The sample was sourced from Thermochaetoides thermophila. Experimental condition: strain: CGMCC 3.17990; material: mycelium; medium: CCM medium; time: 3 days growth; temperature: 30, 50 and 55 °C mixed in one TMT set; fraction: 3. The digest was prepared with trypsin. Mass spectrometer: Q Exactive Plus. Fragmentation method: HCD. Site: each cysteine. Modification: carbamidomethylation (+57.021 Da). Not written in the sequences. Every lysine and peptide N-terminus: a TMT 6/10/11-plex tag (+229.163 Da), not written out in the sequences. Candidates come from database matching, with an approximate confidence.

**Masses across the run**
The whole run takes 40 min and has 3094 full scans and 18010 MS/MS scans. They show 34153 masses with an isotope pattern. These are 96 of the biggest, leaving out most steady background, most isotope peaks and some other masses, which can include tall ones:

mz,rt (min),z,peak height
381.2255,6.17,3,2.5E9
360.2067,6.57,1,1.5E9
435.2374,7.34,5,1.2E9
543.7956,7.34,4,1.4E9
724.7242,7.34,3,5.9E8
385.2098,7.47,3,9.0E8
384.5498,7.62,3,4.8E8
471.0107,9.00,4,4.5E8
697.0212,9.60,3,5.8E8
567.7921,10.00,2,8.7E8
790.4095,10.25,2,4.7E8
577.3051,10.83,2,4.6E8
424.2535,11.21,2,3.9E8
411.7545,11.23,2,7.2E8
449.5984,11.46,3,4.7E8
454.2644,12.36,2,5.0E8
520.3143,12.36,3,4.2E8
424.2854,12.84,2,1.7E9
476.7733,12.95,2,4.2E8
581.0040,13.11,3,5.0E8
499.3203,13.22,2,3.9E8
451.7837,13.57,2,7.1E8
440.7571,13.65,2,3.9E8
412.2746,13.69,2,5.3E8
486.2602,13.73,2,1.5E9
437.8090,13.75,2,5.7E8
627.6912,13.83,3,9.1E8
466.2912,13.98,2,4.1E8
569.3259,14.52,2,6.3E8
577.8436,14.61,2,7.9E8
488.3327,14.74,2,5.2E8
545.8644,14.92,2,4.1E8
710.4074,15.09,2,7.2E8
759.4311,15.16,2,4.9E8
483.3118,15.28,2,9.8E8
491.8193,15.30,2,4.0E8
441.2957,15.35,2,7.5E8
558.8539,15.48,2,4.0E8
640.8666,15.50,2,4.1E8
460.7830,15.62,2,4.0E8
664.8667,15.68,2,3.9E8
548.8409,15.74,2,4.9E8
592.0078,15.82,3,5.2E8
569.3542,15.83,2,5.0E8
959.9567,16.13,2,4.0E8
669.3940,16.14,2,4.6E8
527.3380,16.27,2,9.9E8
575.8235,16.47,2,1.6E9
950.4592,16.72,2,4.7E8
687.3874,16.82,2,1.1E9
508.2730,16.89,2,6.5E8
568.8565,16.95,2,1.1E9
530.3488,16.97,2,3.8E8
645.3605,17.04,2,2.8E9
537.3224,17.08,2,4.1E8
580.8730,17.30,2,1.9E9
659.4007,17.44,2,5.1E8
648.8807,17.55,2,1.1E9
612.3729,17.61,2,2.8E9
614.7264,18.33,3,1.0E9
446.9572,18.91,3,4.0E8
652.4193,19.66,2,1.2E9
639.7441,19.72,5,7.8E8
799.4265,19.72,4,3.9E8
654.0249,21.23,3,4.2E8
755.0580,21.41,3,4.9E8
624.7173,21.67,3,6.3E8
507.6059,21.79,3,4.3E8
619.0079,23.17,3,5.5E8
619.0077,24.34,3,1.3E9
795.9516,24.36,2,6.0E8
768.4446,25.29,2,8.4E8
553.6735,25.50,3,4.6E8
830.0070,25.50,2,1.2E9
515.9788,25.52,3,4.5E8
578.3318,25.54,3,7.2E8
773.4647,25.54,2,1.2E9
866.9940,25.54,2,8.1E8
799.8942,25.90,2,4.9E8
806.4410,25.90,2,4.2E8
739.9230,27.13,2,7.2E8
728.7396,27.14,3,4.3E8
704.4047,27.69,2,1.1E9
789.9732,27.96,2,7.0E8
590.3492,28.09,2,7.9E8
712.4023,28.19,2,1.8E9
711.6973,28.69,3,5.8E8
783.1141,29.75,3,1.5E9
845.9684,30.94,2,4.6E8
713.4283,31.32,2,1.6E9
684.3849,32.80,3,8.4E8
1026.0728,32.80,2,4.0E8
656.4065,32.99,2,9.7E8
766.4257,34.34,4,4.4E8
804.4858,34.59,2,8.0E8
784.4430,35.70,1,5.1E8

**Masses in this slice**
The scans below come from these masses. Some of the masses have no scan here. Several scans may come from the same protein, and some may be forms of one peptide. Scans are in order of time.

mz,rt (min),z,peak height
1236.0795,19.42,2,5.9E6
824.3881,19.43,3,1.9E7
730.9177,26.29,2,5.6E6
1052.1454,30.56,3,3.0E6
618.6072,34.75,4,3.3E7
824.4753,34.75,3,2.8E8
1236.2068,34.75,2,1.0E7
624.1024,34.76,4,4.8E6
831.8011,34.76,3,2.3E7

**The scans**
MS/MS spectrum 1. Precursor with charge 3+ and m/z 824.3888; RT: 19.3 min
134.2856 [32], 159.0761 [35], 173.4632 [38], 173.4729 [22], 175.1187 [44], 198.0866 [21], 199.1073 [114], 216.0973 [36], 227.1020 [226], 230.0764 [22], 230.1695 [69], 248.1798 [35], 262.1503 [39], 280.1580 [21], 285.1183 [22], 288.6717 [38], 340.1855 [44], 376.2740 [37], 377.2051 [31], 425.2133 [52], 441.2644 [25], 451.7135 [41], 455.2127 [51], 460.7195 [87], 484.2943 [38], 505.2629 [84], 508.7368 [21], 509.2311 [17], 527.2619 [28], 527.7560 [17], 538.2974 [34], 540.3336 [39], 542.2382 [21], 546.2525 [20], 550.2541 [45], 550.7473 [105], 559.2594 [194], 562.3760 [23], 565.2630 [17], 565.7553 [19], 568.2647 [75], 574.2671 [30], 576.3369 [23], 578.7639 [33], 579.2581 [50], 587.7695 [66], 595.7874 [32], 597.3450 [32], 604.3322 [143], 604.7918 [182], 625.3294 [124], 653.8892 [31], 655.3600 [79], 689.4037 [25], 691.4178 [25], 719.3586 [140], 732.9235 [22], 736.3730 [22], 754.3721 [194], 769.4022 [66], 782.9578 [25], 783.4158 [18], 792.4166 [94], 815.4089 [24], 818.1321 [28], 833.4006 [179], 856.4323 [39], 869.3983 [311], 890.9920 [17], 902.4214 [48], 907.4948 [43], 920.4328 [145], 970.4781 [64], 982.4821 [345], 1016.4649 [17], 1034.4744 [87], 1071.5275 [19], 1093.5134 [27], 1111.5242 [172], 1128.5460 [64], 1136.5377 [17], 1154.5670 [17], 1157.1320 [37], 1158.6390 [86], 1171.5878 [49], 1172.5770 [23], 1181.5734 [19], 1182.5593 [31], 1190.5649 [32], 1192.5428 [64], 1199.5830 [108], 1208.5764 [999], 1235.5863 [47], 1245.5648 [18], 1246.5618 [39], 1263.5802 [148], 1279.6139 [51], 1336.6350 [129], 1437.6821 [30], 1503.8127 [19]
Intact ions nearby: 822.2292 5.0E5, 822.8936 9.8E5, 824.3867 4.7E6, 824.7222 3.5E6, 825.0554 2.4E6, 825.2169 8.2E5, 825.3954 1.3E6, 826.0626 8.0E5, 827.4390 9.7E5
First choice: M[Oxidation]QVDNSNTGAPEIDESLYSR [secure]
From: peptidylprolyl isomerase (CTHT_0030680, G0S447, Chaetomium thermophilum)
Fragment assignments: 159.0761 is internal TG; 175.1187 is y1; 198.0866 is internal NT-H2O; 199.1073 is internal PE-CO; 216.0973 is internal NT; 227.1020 is internal PE; 230.0764 is internal DN; 230.1695 is intact tag; 262.1503 is y2; 340.1855 is internal PEI; 377.2051 is b1; 425.2133 is y3; 441.2644 is b2-CH4SO; 455.2127 is internal PEID; 505.2629 is b2; 538.2974 is y4; 540.3336 is b3-CH4SO; 576.3369 is a3; 595.7874 is y10-H2O^2; 604.3322 is b3; 604.7918 is y10^2; 625.3294 is y5; 655.3600 is b4-CH4SO; 719.3586 is b4; 754.3721 is y6; 769.4022 is b5-CH4SO; 833.4006 is b5; 856.4323 is b6-CH4SO; 869.3983 is y7; 902.4214 is b6-H2O; 920.4328 is b6; 970.4781 is b7-CH4SO; 982.4821 is y8; 1016.4649 is b7-H2O; 1034.4744 is b7; 1071.5275 is b8-CH4SO; 1093.5134 is y9-H2O; 1111.5242 is y9; 1128.5460 is b9-CH4SO; 1190.5649 is y10-H2O; 1192.5428 is b9; 1199.5830 is b10-CH4SO; 1208.5764 is y10; 1235.5863 is a10; 1245.5648 is b10-H2O; 1246.5618 is b10-NH3; 1263.5802 is b10; 1279.6139 is y11; 1336.6350 is y12; 1437.6821 is y13

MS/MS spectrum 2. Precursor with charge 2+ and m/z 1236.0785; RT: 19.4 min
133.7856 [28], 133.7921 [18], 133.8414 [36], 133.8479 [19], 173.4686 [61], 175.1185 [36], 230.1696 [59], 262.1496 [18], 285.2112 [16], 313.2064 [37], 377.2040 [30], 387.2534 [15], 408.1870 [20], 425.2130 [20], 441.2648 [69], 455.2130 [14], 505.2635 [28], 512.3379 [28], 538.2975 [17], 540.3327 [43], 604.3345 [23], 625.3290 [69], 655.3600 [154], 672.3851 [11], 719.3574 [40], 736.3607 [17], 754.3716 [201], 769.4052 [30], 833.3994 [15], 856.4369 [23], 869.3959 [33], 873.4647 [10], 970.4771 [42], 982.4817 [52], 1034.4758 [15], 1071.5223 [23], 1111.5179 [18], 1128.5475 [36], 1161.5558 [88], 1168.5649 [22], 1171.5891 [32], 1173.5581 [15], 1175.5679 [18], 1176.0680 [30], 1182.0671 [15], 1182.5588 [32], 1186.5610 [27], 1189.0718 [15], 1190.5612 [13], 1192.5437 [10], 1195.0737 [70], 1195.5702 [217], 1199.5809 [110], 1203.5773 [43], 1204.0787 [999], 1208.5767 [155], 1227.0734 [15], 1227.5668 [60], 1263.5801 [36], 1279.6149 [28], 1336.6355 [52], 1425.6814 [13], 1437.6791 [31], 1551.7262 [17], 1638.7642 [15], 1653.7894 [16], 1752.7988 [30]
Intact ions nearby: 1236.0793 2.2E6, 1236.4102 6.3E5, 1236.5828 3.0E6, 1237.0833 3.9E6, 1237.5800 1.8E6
The same neutral mass as scan 1, in a different charge state and at about the same time. Recurring here: scan 1's y6, y7, y8, y9, y10, y11, y12 and y13.
First choice: M[Oxidation]QVDNSNTGAPEIDESLYSR [secure]
From: peptidylprolyl isomerase (CTHT_0030680, G0S447, Chaetomium thermophilum)
Fragment assignments: 175.1185 is y1; 230.1696 is intact tag; 262.1496 is y2; 377.2040 is b1; 408.1870 is y3-NH3; 425.2130 is y3; 441.2648 is b2-CH4SO; 455.2130 is internal PEID; 505.2635 is b2; 538.2975 is y4; 540.3327 is b3-CH4SO; 604.3345 is b3; 625.3290 is y5; 655.3600 is b4-CH4SO; 719.3574 is b4; 736.3607 is y6-H2O; 754.3716 is y6; 769.4052 is b5-CH4SO; 833.3994 is b5; 856.4369 is b6-CH4SO; 869.3959 is y7; 970.4771 is b7-CH4SO; 982.4817 is y8; 1034.4758 is b7; 1071.5223 is b8-CH4SO; 1111.5179 is y9; 1128.5475 is b9-CH4SO; 1190.5612 is y10-H2O; 1192.5437 is b9; 1199.5809 is b10-CH4SO; 1204.0787 is p-CH4SO^2; 1208.5767 is y10; 1227.0734 is p-H2O^2; 1227.5668 is p-NH3^2; 1263.5801 is b10; 1279.6149 is y11; 1336.6355 is y12; 1425.6814 is b12-CH4SO; 1437.6791 is y13; 1551.7262 is y14; 1638.7642 is y15; 1653.7894 is b14-CH4SO; 1752.7988 is y16

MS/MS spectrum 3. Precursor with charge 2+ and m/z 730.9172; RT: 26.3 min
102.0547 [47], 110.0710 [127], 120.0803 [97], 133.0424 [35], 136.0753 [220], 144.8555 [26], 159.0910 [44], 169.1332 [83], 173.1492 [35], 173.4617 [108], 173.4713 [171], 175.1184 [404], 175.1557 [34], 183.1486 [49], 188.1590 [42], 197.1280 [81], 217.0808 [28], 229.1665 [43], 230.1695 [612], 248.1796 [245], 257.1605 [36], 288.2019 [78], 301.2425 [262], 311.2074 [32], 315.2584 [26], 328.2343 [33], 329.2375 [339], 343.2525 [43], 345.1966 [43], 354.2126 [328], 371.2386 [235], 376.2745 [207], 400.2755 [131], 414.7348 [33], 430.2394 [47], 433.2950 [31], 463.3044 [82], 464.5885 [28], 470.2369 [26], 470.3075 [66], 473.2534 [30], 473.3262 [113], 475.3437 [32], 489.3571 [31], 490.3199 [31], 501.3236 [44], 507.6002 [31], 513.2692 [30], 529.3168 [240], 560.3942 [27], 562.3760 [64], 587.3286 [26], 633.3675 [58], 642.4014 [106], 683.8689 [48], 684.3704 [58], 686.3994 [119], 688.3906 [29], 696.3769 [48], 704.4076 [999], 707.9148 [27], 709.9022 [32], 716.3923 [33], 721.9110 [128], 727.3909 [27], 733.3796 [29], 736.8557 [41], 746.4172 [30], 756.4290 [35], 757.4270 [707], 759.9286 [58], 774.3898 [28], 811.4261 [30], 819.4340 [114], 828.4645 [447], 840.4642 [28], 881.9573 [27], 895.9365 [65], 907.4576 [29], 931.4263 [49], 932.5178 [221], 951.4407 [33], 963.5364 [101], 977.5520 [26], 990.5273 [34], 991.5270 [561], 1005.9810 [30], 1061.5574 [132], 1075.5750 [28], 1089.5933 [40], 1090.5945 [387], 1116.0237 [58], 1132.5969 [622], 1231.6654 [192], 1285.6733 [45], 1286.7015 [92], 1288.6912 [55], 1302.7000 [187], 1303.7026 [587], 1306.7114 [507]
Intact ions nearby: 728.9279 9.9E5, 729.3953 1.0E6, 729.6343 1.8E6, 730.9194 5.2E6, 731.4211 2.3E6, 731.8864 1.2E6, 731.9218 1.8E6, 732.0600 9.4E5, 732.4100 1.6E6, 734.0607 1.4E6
First choice: VAELN[Deamidated]AYVPVR [secure]
From: peptidylprolyl isomerase (CTHT_0030680, G0S447, Chaetomium thermophilum)
Fragment assignments: 102.0547 is immonium E; 136.0753 is immonium Y; 169.1332 is internal VP-CO; 175.1184 is y1; 197.1280 is internal VP; 230.1695 is intact tag; 257.1605 is y2-NH3; 301.2425 is a1; 329.2375 is b1; 354.2126 is y3-NH3; 371.2386 is y3; 400.2755 is b2; 470.3075 is y4; 501.3236 is a3; 529.3168 is b3; 633.3675 is y5; 642.4014 is b4; 704.4076 is y6; 721.9110 is p-H2O^2; 757.4270 is b5; 819.4340 is y7; 828.4645 is b6; 932.5178 is y8; 963.5364 is a7; 991.5270 is b7; 1061.5574 is y9; 1090.5945 is b8; 1132.5969 is y10

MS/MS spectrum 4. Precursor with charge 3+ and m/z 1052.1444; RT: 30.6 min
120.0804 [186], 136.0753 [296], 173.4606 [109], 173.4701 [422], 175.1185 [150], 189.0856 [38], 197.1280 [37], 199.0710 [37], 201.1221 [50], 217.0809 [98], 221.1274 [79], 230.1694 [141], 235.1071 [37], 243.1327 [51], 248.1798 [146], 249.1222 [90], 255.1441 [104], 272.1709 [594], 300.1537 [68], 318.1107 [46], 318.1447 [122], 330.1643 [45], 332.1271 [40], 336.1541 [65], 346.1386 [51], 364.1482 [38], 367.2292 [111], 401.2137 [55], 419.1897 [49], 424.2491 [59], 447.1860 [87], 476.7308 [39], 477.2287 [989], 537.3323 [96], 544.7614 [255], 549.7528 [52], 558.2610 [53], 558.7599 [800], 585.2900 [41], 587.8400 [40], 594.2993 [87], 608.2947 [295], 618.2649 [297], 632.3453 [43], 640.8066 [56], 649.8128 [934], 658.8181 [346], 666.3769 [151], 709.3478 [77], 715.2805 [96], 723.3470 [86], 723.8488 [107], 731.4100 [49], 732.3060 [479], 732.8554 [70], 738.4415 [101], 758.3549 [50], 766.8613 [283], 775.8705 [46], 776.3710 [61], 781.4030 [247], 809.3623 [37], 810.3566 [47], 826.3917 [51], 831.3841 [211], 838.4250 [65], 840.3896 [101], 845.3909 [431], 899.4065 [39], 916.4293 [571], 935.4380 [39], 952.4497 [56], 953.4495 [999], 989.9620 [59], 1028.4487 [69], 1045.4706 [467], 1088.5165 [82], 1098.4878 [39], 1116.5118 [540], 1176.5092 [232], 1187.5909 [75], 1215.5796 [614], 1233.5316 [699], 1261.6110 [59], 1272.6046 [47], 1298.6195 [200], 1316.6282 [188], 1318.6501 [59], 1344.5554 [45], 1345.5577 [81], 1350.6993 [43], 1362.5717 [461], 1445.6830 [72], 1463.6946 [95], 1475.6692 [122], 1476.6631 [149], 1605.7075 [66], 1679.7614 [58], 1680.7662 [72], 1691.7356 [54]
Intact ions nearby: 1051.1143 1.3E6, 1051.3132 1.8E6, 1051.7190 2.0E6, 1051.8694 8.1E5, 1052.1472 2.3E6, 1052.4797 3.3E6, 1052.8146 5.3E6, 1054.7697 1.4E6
First choice: HGLEDGDYVTFSEIEGMEALNGCEPR [secure]
From: peptidylprolyl isomerase (CTHT_0030680, G0S447, Chaetomium thermophilum)
Fragment assignments: 120.0804 is immonium F; 136.0753 is immonium Y; 175.1185 is y1; 189.0856 is internal SE-CO; 199.0710 is internal SE-H2O; 201.1221 is internal VT; 217.0809 is internal SE; 221.1274 is internal TF-CO; 230.1694 is intact tag; 235.1071 is internal FS; 243.1327 is internal LE; 249.1222 is internal TF; 255.1441 is y2-NH3; 272.1709 is y2; 300.1537 is internal GLE; 318.1107 is internal EGM; 318.1447 is internal TFS-H2O; 330.1643 is internal SEI; 332.1271 is internal MEA; 336.1541 is internal TFS; 346.1386 is internal FSE-H2O; 364.1482 is internal FSE; 367.2292 is b1; 401.2137 is y3; 424.2491 is b2; 477.2287 is b7^2; 537.3323 is b3; 549.7528 is b8-H2O^2; 558.7599 is b8^2; 608.2947 is b9^2; 618.2649 is y5; 649.8128 is b10-H2O^2; 658.8181 is b10^2; 666.3769 is b4; 715.2805 is y6-NH3; 723.3470 is b11-H2O^2; 723.8488 is b11-H2O^2+i; 732.3060 is y6; 766.8613 is b12-H2O^2; 775.8705 is b12^2; 776.3710 is b12^2+i; 781.4030 is b5; 831.3841 is b13-H2O^2; 838.4250 is b6; 840.3896 is b13^2; 845.3909 is y7; 899.4065 is y8-NH3; 916.4293 is y8; 935.4380 is b7-H2O; 952.4497 is b15-H2O^2; 953.4495 is b7; 989.9620 is b16^2; 1028.4487 is y9-NH3; 1045.4706 is y9; 1088.5165 is a8; 1116.5118 is b8; 1176.5092 is y10; 1187.5909 is a9; 1215.5796 is b9; 1233.5316 is y11; 1298.6195 is b10-H2O; 1316.6282 is b10; 1344.5554 is y12-H2O; 1345.5577 is y12-NH3; 1362.5717 is y12; 1445.6830 is b11-H2O; 1463.6946 is b11; 1475.6692 is y13; 1476.6631 is y13+i; 1679.7614 is b13; 1680.7662 is b13+i; 1691.7356 is y15

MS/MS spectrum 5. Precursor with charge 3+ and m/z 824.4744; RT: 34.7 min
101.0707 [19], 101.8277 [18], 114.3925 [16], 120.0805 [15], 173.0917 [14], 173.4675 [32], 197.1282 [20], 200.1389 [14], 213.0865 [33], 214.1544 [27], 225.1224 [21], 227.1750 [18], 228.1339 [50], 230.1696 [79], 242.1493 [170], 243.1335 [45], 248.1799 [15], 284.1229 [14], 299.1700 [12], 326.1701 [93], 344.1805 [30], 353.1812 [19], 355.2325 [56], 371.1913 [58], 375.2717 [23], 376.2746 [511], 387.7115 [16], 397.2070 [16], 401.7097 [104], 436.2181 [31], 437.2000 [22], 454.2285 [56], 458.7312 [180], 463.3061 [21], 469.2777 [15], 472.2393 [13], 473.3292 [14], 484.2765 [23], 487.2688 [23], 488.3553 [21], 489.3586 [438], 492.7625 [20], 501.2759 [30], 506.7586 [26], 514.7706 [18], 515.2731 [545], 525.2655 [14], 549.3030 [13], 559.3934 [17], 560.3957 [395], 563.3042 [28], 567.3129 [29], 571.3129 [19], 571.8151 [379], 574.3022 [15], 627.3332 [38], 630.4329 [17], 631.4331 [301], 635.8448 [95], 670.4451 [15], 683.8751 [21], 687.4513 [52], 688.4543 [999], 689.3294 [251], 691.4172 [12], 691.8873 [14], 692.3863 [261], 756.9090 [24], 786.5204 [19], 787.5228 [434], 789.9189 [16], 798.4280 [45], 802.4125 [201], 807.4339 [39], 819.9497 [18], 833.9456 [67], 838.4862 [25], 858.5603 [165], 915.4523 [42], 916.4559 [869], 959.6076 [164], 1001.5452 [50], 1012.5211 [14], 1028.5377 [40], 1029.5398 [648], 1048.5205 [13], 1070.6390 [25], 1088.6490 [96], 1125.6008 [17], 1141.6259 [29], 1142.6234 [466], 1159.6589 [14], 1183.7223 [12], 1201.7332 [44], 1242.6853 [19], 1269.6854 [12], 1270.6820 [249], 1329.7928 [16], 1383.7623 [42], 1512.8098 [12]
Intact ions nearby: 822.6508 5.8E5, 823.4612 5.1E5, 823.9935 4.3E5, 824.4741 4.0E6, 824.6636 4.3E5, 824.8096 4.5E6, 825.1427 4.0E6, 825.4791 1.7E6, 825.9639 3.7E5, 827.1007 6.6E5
First choice: AGESDINILQLETAVGAAIK [secure]
From: UTP--glucose-1-phosphate uridylyltransferase (CTHT_0053750, G0SBJ0, Chaetomium thermophilum)
Fragment assignments: 101.0707 is immonium Q; 173.0917 is internal TA; 200.1389 is internal IN-CO; 214.1544 is internal LQ-CO; 225.1224 is internal LE-H2O; 227.1750 is internal IL; 228.1339 is internal IN; 230.1696 is intact tag; 242.1493 is internal LQ; 243.1335 is internal LE; 299.1700 is internal AVGA; 326.1701 is internal LET-H2O; 344.1805 is internal LET; 353.1812 is internal QLE-H2O; 355.2325 is internal ILQ; 371.1913 is internal QLE; 376.2746 is y1; 469.2777 is internal NILQ; 472.2393 is internal QLET; 484.2765 is internal LQLE; 487.2688 is b3; 489.3586 is y2; 560.3957 is y3; 574.3022 is b4; 631.4331 is y4; 688.4543 is y5; 689.3294 is b5; 787.5228 is y6; 802.4125 is b6; 858.5603 is y7; 916.4559 is b7; 959.6076 is y8; 1001.5452 is a8; 1012.5211 is b8-NH3; 1029.5398 is b8; 1070.6390 is y9-H2O; 1088.6490 is y9; 1125.6008 is b9-NH3; 1142.6234 is b9; 1183.7223 is y10-H2O; 1201.7332 is y10; 1242.6853 is a10; 1270.6820 is b10; 1329.7928 is y11; 1383.7623 is b11; 1512.8098 is b12

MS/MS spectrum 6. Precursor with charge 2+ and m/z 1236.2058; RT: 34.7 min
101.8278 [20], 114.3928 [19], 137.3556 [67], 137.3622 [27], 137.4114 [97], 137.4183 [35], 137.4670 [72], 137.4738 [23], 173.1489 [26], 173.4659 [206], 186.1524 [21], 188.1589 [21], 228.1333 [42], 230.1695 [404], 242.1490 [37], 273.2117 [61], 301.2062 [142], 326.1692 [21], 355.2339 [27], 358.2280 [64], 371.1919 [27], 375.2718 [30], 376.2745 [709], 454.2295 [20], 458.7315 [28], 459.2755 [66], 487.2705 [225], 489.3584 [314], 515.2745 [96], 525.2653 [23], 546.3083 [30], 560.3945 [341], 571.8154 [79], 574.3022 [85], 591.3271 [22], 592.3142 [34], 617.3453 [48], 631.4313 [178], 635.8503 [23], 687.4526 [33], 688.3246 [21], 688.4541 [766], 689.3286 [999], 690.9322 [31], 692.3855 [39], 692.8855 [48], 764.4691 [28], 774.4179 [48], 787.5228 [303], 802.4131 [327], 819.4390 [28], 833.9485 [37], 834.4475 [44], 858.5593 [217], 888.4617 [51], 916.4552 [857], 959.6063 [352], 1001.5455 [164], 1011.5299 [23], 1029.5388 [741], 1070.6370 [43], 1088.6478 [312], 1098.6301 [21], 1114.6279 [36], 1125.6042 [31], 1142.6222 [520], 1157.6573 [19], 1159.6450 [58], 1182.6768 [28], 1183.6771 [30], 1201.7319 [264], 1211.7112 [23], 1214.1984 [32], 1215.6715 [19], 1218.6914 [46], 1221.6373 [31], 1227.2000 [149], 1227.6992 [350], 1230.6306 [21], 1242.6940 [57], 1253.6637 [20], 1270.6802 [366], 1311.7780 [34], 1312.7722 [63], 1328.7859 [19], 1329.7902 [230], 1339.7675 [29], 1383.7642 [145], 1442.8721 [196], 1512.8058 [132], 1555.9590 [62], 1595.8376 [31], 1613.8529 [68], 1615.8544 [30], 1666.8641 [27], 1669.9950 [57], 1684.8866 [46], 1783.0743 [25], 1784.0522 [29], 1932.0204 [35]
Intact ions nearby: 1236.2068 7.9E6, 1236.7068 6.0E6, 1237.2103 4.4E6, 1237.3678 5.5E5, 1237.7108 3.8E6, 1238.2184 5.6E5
The same neutral mass as scan 5, at another charge and at about the same time. Shared peaks include that scan's y4, y5, y6, y7, y8, y9, y10 and y11.
First choice: AGESDINILQLETAVGAAIK [secure]
From: UTP--glucose-1-phosphate uridylyltransferase (CTHT_0053750, G0SBJ0, Chaetomium thermophilum)
Fragment assignments: 228.1333 is internal IN; 230.1695 is intact tag; 242.1490 is internal LQ; 273.2117 is a1; 301.2062 is b1; 355.2339 is internal ILQ; 358.2280 is b2; 371.1919 is internal QLE; 376.2745 is y1; 459.2755 is a3; 487.2705 is b3; 489.3584 is y2; 546.3083 is a4; 560.3945 is y3; 574.3022 is b4; 631.4313 is y4; 688.4541 is y5; 689.3286 is b5; 774.4179 is a6; 787.5228 is y6; 802.4131 is b6; 858.5593 is y7; 888.4617 is a7; 916.4552 is b7; 959.6063 is y8; 1001.5455 is a8; 1011.5299 is b8-H2O; 1029.5388 is b8; 1070.6370 is y9-H2O; 1088.6478 is y9; 1114.6279 is a9; 1125.6042 is b9-NH3; 1142.6222 is b9; 1201.7319 is y10; 1227.2000 is p-H2O^2; 1227.6992 is p-NH3^2; 1242.6940 is a10; 1253.6637 is b10-NH3; 1270.6802 is b10; 1311.7780 is y11-H2O; 1312.7722 is y11-NH3; 1329.7902 is y11; 1383.7642 is b11; 1442.8721 is y12; 1512.8058 is b12; 1555.9590 is y13; 1595.8376 is b13-H2O; 1613.8529 is b13; 1669.9950 is y14; 1684.8866 is b14; 1783.0743 is y15

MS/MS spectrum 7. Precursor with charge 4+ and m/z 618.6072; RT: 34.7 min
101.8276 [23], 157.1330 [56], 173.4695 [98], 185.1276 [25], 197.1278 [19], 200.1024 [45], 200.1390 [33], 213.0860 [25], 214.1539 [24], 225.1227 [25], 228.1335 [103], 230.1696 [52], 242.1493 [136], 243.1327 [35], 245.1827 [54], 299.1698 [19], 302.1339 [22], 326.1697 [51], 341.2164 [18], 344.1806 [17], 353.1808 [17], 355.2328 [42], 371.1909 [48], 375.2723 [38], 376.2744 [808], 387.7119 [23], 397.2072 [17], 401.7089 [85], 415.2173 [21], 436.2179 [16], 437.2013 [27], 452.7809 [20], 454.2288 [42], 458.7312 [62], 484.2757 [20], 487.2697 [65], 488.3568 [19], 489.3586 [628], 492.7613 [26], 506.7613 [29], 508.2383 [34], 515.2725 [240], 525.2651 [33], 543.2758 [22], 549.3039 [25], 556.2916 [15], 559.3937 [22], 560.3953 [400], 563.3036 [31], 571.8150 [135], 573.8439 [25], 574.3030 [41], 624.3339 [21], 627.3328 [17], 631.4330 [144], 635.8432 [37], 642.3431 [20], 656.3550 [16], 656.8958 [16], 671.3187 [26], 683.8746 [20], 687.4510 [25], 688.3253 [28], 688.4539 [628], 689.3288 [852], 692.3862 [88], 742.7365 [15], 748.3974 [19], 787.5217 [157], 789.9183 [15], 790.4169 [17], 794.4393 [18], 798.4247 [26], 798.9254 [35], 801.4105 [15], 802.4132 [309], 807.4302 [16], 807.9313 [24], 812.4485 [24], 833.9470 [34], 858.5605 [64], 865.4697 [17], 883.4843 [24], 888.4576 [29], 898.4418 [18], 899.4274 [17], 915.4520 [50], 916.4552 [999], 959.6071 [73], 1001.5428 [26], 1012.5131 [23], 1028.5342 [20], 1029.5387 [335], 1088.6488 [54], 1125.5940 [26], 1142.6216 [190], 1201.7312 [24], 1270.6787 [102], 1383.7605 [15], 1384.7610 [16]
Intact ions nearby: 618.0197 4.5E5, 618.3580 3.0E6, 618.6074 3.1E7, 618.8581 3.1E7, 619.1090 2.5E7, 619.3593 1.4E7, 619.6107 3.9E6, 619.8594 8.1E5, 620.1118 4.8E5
Same neutral mass as scan 5, at another charge and at about the same time. Shared peaks include that scan's y3, y4, y5, y6, y7, y8, y9 and y10.
First choice: AGESDINILQLETAVGAAIK [secure]
From: UTP--glucose-1-phosphate uridylyltransferase (CTHT_0053750, G0SBJ0, Chaetomium thermophilum)
Fragment assignments: 157.1330 is internal AI-CO; 185.1276 is internal AI; 200.1024 is internal GAA; 200.1390 is internal IN-CO; 214.1539 is internal LQ-CO; 225.1227 is internal LE-H2O; 228.1335 is internal IN; 230.1696 is intact tag; 242.1493 is internal LQ; 243.1327 is internal LE; 245.1827 is y2^2; 299.1698 is internal AVGA; 302.1339 is internal ETA; 326.1697 is internal LET-H2O; 341.2164 is internal INI; 344.1806 is internal LET; 353.1808 is internal QLE-H2O; 355.2328 is internal ILQ; 371.1909 is internal QLE; 376.2744 is y1; 415.2173 is internal LETA; 484.2757 is internal LQLE; 487.2697 is b3; 489.3586 is y2; 556.2916 is b4-H2O; 560.3953 is y3; 574.3030 is b4; 631.4330 is y4; 671.3187 is b5-H2O; 688.4539 is y5; 689.3288 is b5; 787.5217 is y6; 802.4132 is b6; 858.5605 is y7; 888.4576 is a7; 898.4418 is b7-H2O; 899.4274 is b7-NH3; 916.4552 is b7; 959.6071 is y8; 1001.5428 is a8; 1012.5131 is b8-NH3; 1029.5387 is b8; 1088.6488 is y9; 1125.5940 is b9-NH3; 1142.6216 is b9; 1201.7312 is y10; 1270.6787 is b10; 1383.7605 is b11; 1384.7610 is b11+i

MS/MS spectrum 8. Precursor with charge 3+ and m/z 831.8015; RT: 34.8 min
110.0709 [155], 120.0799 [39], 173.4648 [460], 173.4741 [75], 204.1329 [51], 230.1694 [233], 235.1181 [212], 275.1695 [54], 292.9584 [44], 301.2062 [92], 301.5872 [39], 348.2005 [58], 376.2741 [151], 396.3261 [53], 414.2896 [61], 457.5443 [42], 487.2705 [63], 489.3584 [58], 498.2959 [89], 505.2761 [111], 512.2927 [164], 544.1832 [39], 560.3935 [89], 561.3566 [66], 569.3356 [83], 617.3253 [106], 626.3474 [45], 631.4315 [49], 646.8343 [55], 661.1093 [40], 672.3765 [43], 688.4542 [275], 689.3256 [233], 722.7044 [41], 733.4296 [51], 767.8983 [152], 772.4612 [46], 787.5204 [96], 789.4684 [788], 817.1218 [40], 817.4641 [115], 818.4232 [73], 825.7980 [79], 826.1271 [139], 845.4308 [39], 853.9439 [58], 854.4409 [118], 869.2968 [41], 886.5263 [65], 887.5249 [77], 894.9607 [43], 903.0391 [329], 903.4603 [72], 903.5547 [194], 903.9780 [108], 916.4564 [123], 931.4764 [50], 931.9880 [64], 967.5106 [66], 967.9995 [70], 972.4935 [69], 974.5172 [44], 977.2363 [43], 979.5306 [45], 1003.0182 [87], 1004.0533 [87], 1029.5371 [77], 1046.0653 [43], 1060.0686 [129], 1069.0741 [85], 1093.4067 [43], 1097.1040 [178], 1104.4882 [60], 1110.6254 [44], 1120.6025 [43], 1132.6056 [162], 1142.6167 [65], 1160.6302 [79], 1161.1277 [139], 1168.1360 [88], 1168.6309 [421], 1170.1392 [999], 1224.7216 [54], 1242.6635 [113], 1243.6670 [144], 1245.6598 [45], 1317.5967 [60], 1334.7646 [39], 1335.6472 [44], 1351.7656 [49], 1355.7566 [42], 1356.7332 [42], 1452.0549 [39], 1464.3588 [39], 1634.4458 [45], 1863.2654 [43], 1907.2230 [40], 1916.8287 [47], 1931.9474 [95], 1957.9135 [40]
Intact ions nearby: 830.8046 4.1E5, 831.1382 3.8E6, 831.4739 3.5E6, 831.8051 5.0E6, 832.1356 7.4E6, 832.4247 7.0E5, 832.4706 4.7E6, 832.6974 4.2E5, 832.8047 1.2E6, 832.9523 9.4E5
Against scan 5, the neutral mass is about 21.98 Da heavier. The peaks in common include that scan's b8, b9, y1, y2, y3, y4, y5 and y6. Moved by the same mass: that scan's y9 to 1110.6254, y11 to 1351.7656.
First choice: AGESDINILQLETAVGAAIK with a sodium ion in place of a proton (+21.982 Da); the site is not settled [probable]
From: UTP--glucose-1-phosphate uridylyltransferase (CTHT_0053750, G0SBJ0, Chaetomium thermophilum)
Fragment assignments: 230.1694 is intact tag; 301.2062 is b1; 376.2741 is y1; 487.2705 is b3; 489.3584 is y2; 560.3935 is y3; 631.4315 is y4; 688.4542 is y5; 689.3256 is b5; 787.5204 is y6; 789.4684 is y13^2; 825.7980 is p-H2O^3; 826.1271 is p-NH3^3; 903.0391 is y15^2; 916.4564 is b7; 1004.0533 is y17^2; 1029.5371 is b8; 1060.0686 is y18-NH3^2; 1097.1040 is y19^2; 1110.6254 is y9; 1142.6167 is b9; 1334.7646 is y11-NH3; 1351.7656 is y11

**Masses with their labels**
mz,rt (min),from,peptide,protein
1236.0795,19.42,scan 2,M[Oxidation]QVDNSNTGAPEIDESLYSR,peptidylprolyl isomerase (G0S447)
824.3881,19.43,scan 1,M[Oxidation]QVDNSNTGAPEIDESLYSR,peptidylprolyl isomerase (G0S447)
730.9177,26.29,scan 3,VAELN[Deamidated]AYVPVR,peptidylprolyl isomerase (G0S447)
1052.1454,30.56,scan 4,HGLEDGDYVTFSEIEGMEALNGCEPR,peptidylprolyl isomerase (G0S447)
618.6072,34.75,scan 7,AGESDINILQLETAVGAAIK,UTP--glucose-1-phosphate uridylyltransferase (G0SBJ0)
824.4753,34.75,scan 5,AGESDINILQLETAVGAAIK,UTP--glucose-1-phosphate uridylyltransferase (G0SBJ0)
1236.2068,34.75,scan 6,AGESDINILQLETAVGAAIK,UTP--glucose-1-phosphate uridylyltransferase (G0SBJ0)
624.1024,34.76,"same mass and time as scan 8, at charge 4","AGESDINILQLETAVGAAIK and a sodium ion in place of a proton (+21.982 Da), position not fixed by the fragments",UTP--glucose-1-phosphate uridylyltransferase (G0SBJ0)
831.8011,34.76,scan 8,AGESDINILQLETAVGAAIK with a sodium ion in place of a proton (+21.982 Da); the site is not settled,UTP--glucose-1-phosphate uridylyltransferase (G0SBJ0)

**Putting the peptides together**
- Scans 1, 2, 3 and 4: 3 peptides of peptidylprolyl isomerase (CTHT_0030680, G0S447, Chaetomium thermophilum). These scans cover residues 161-180, 258-268 and 364-389 of its 1181 residues.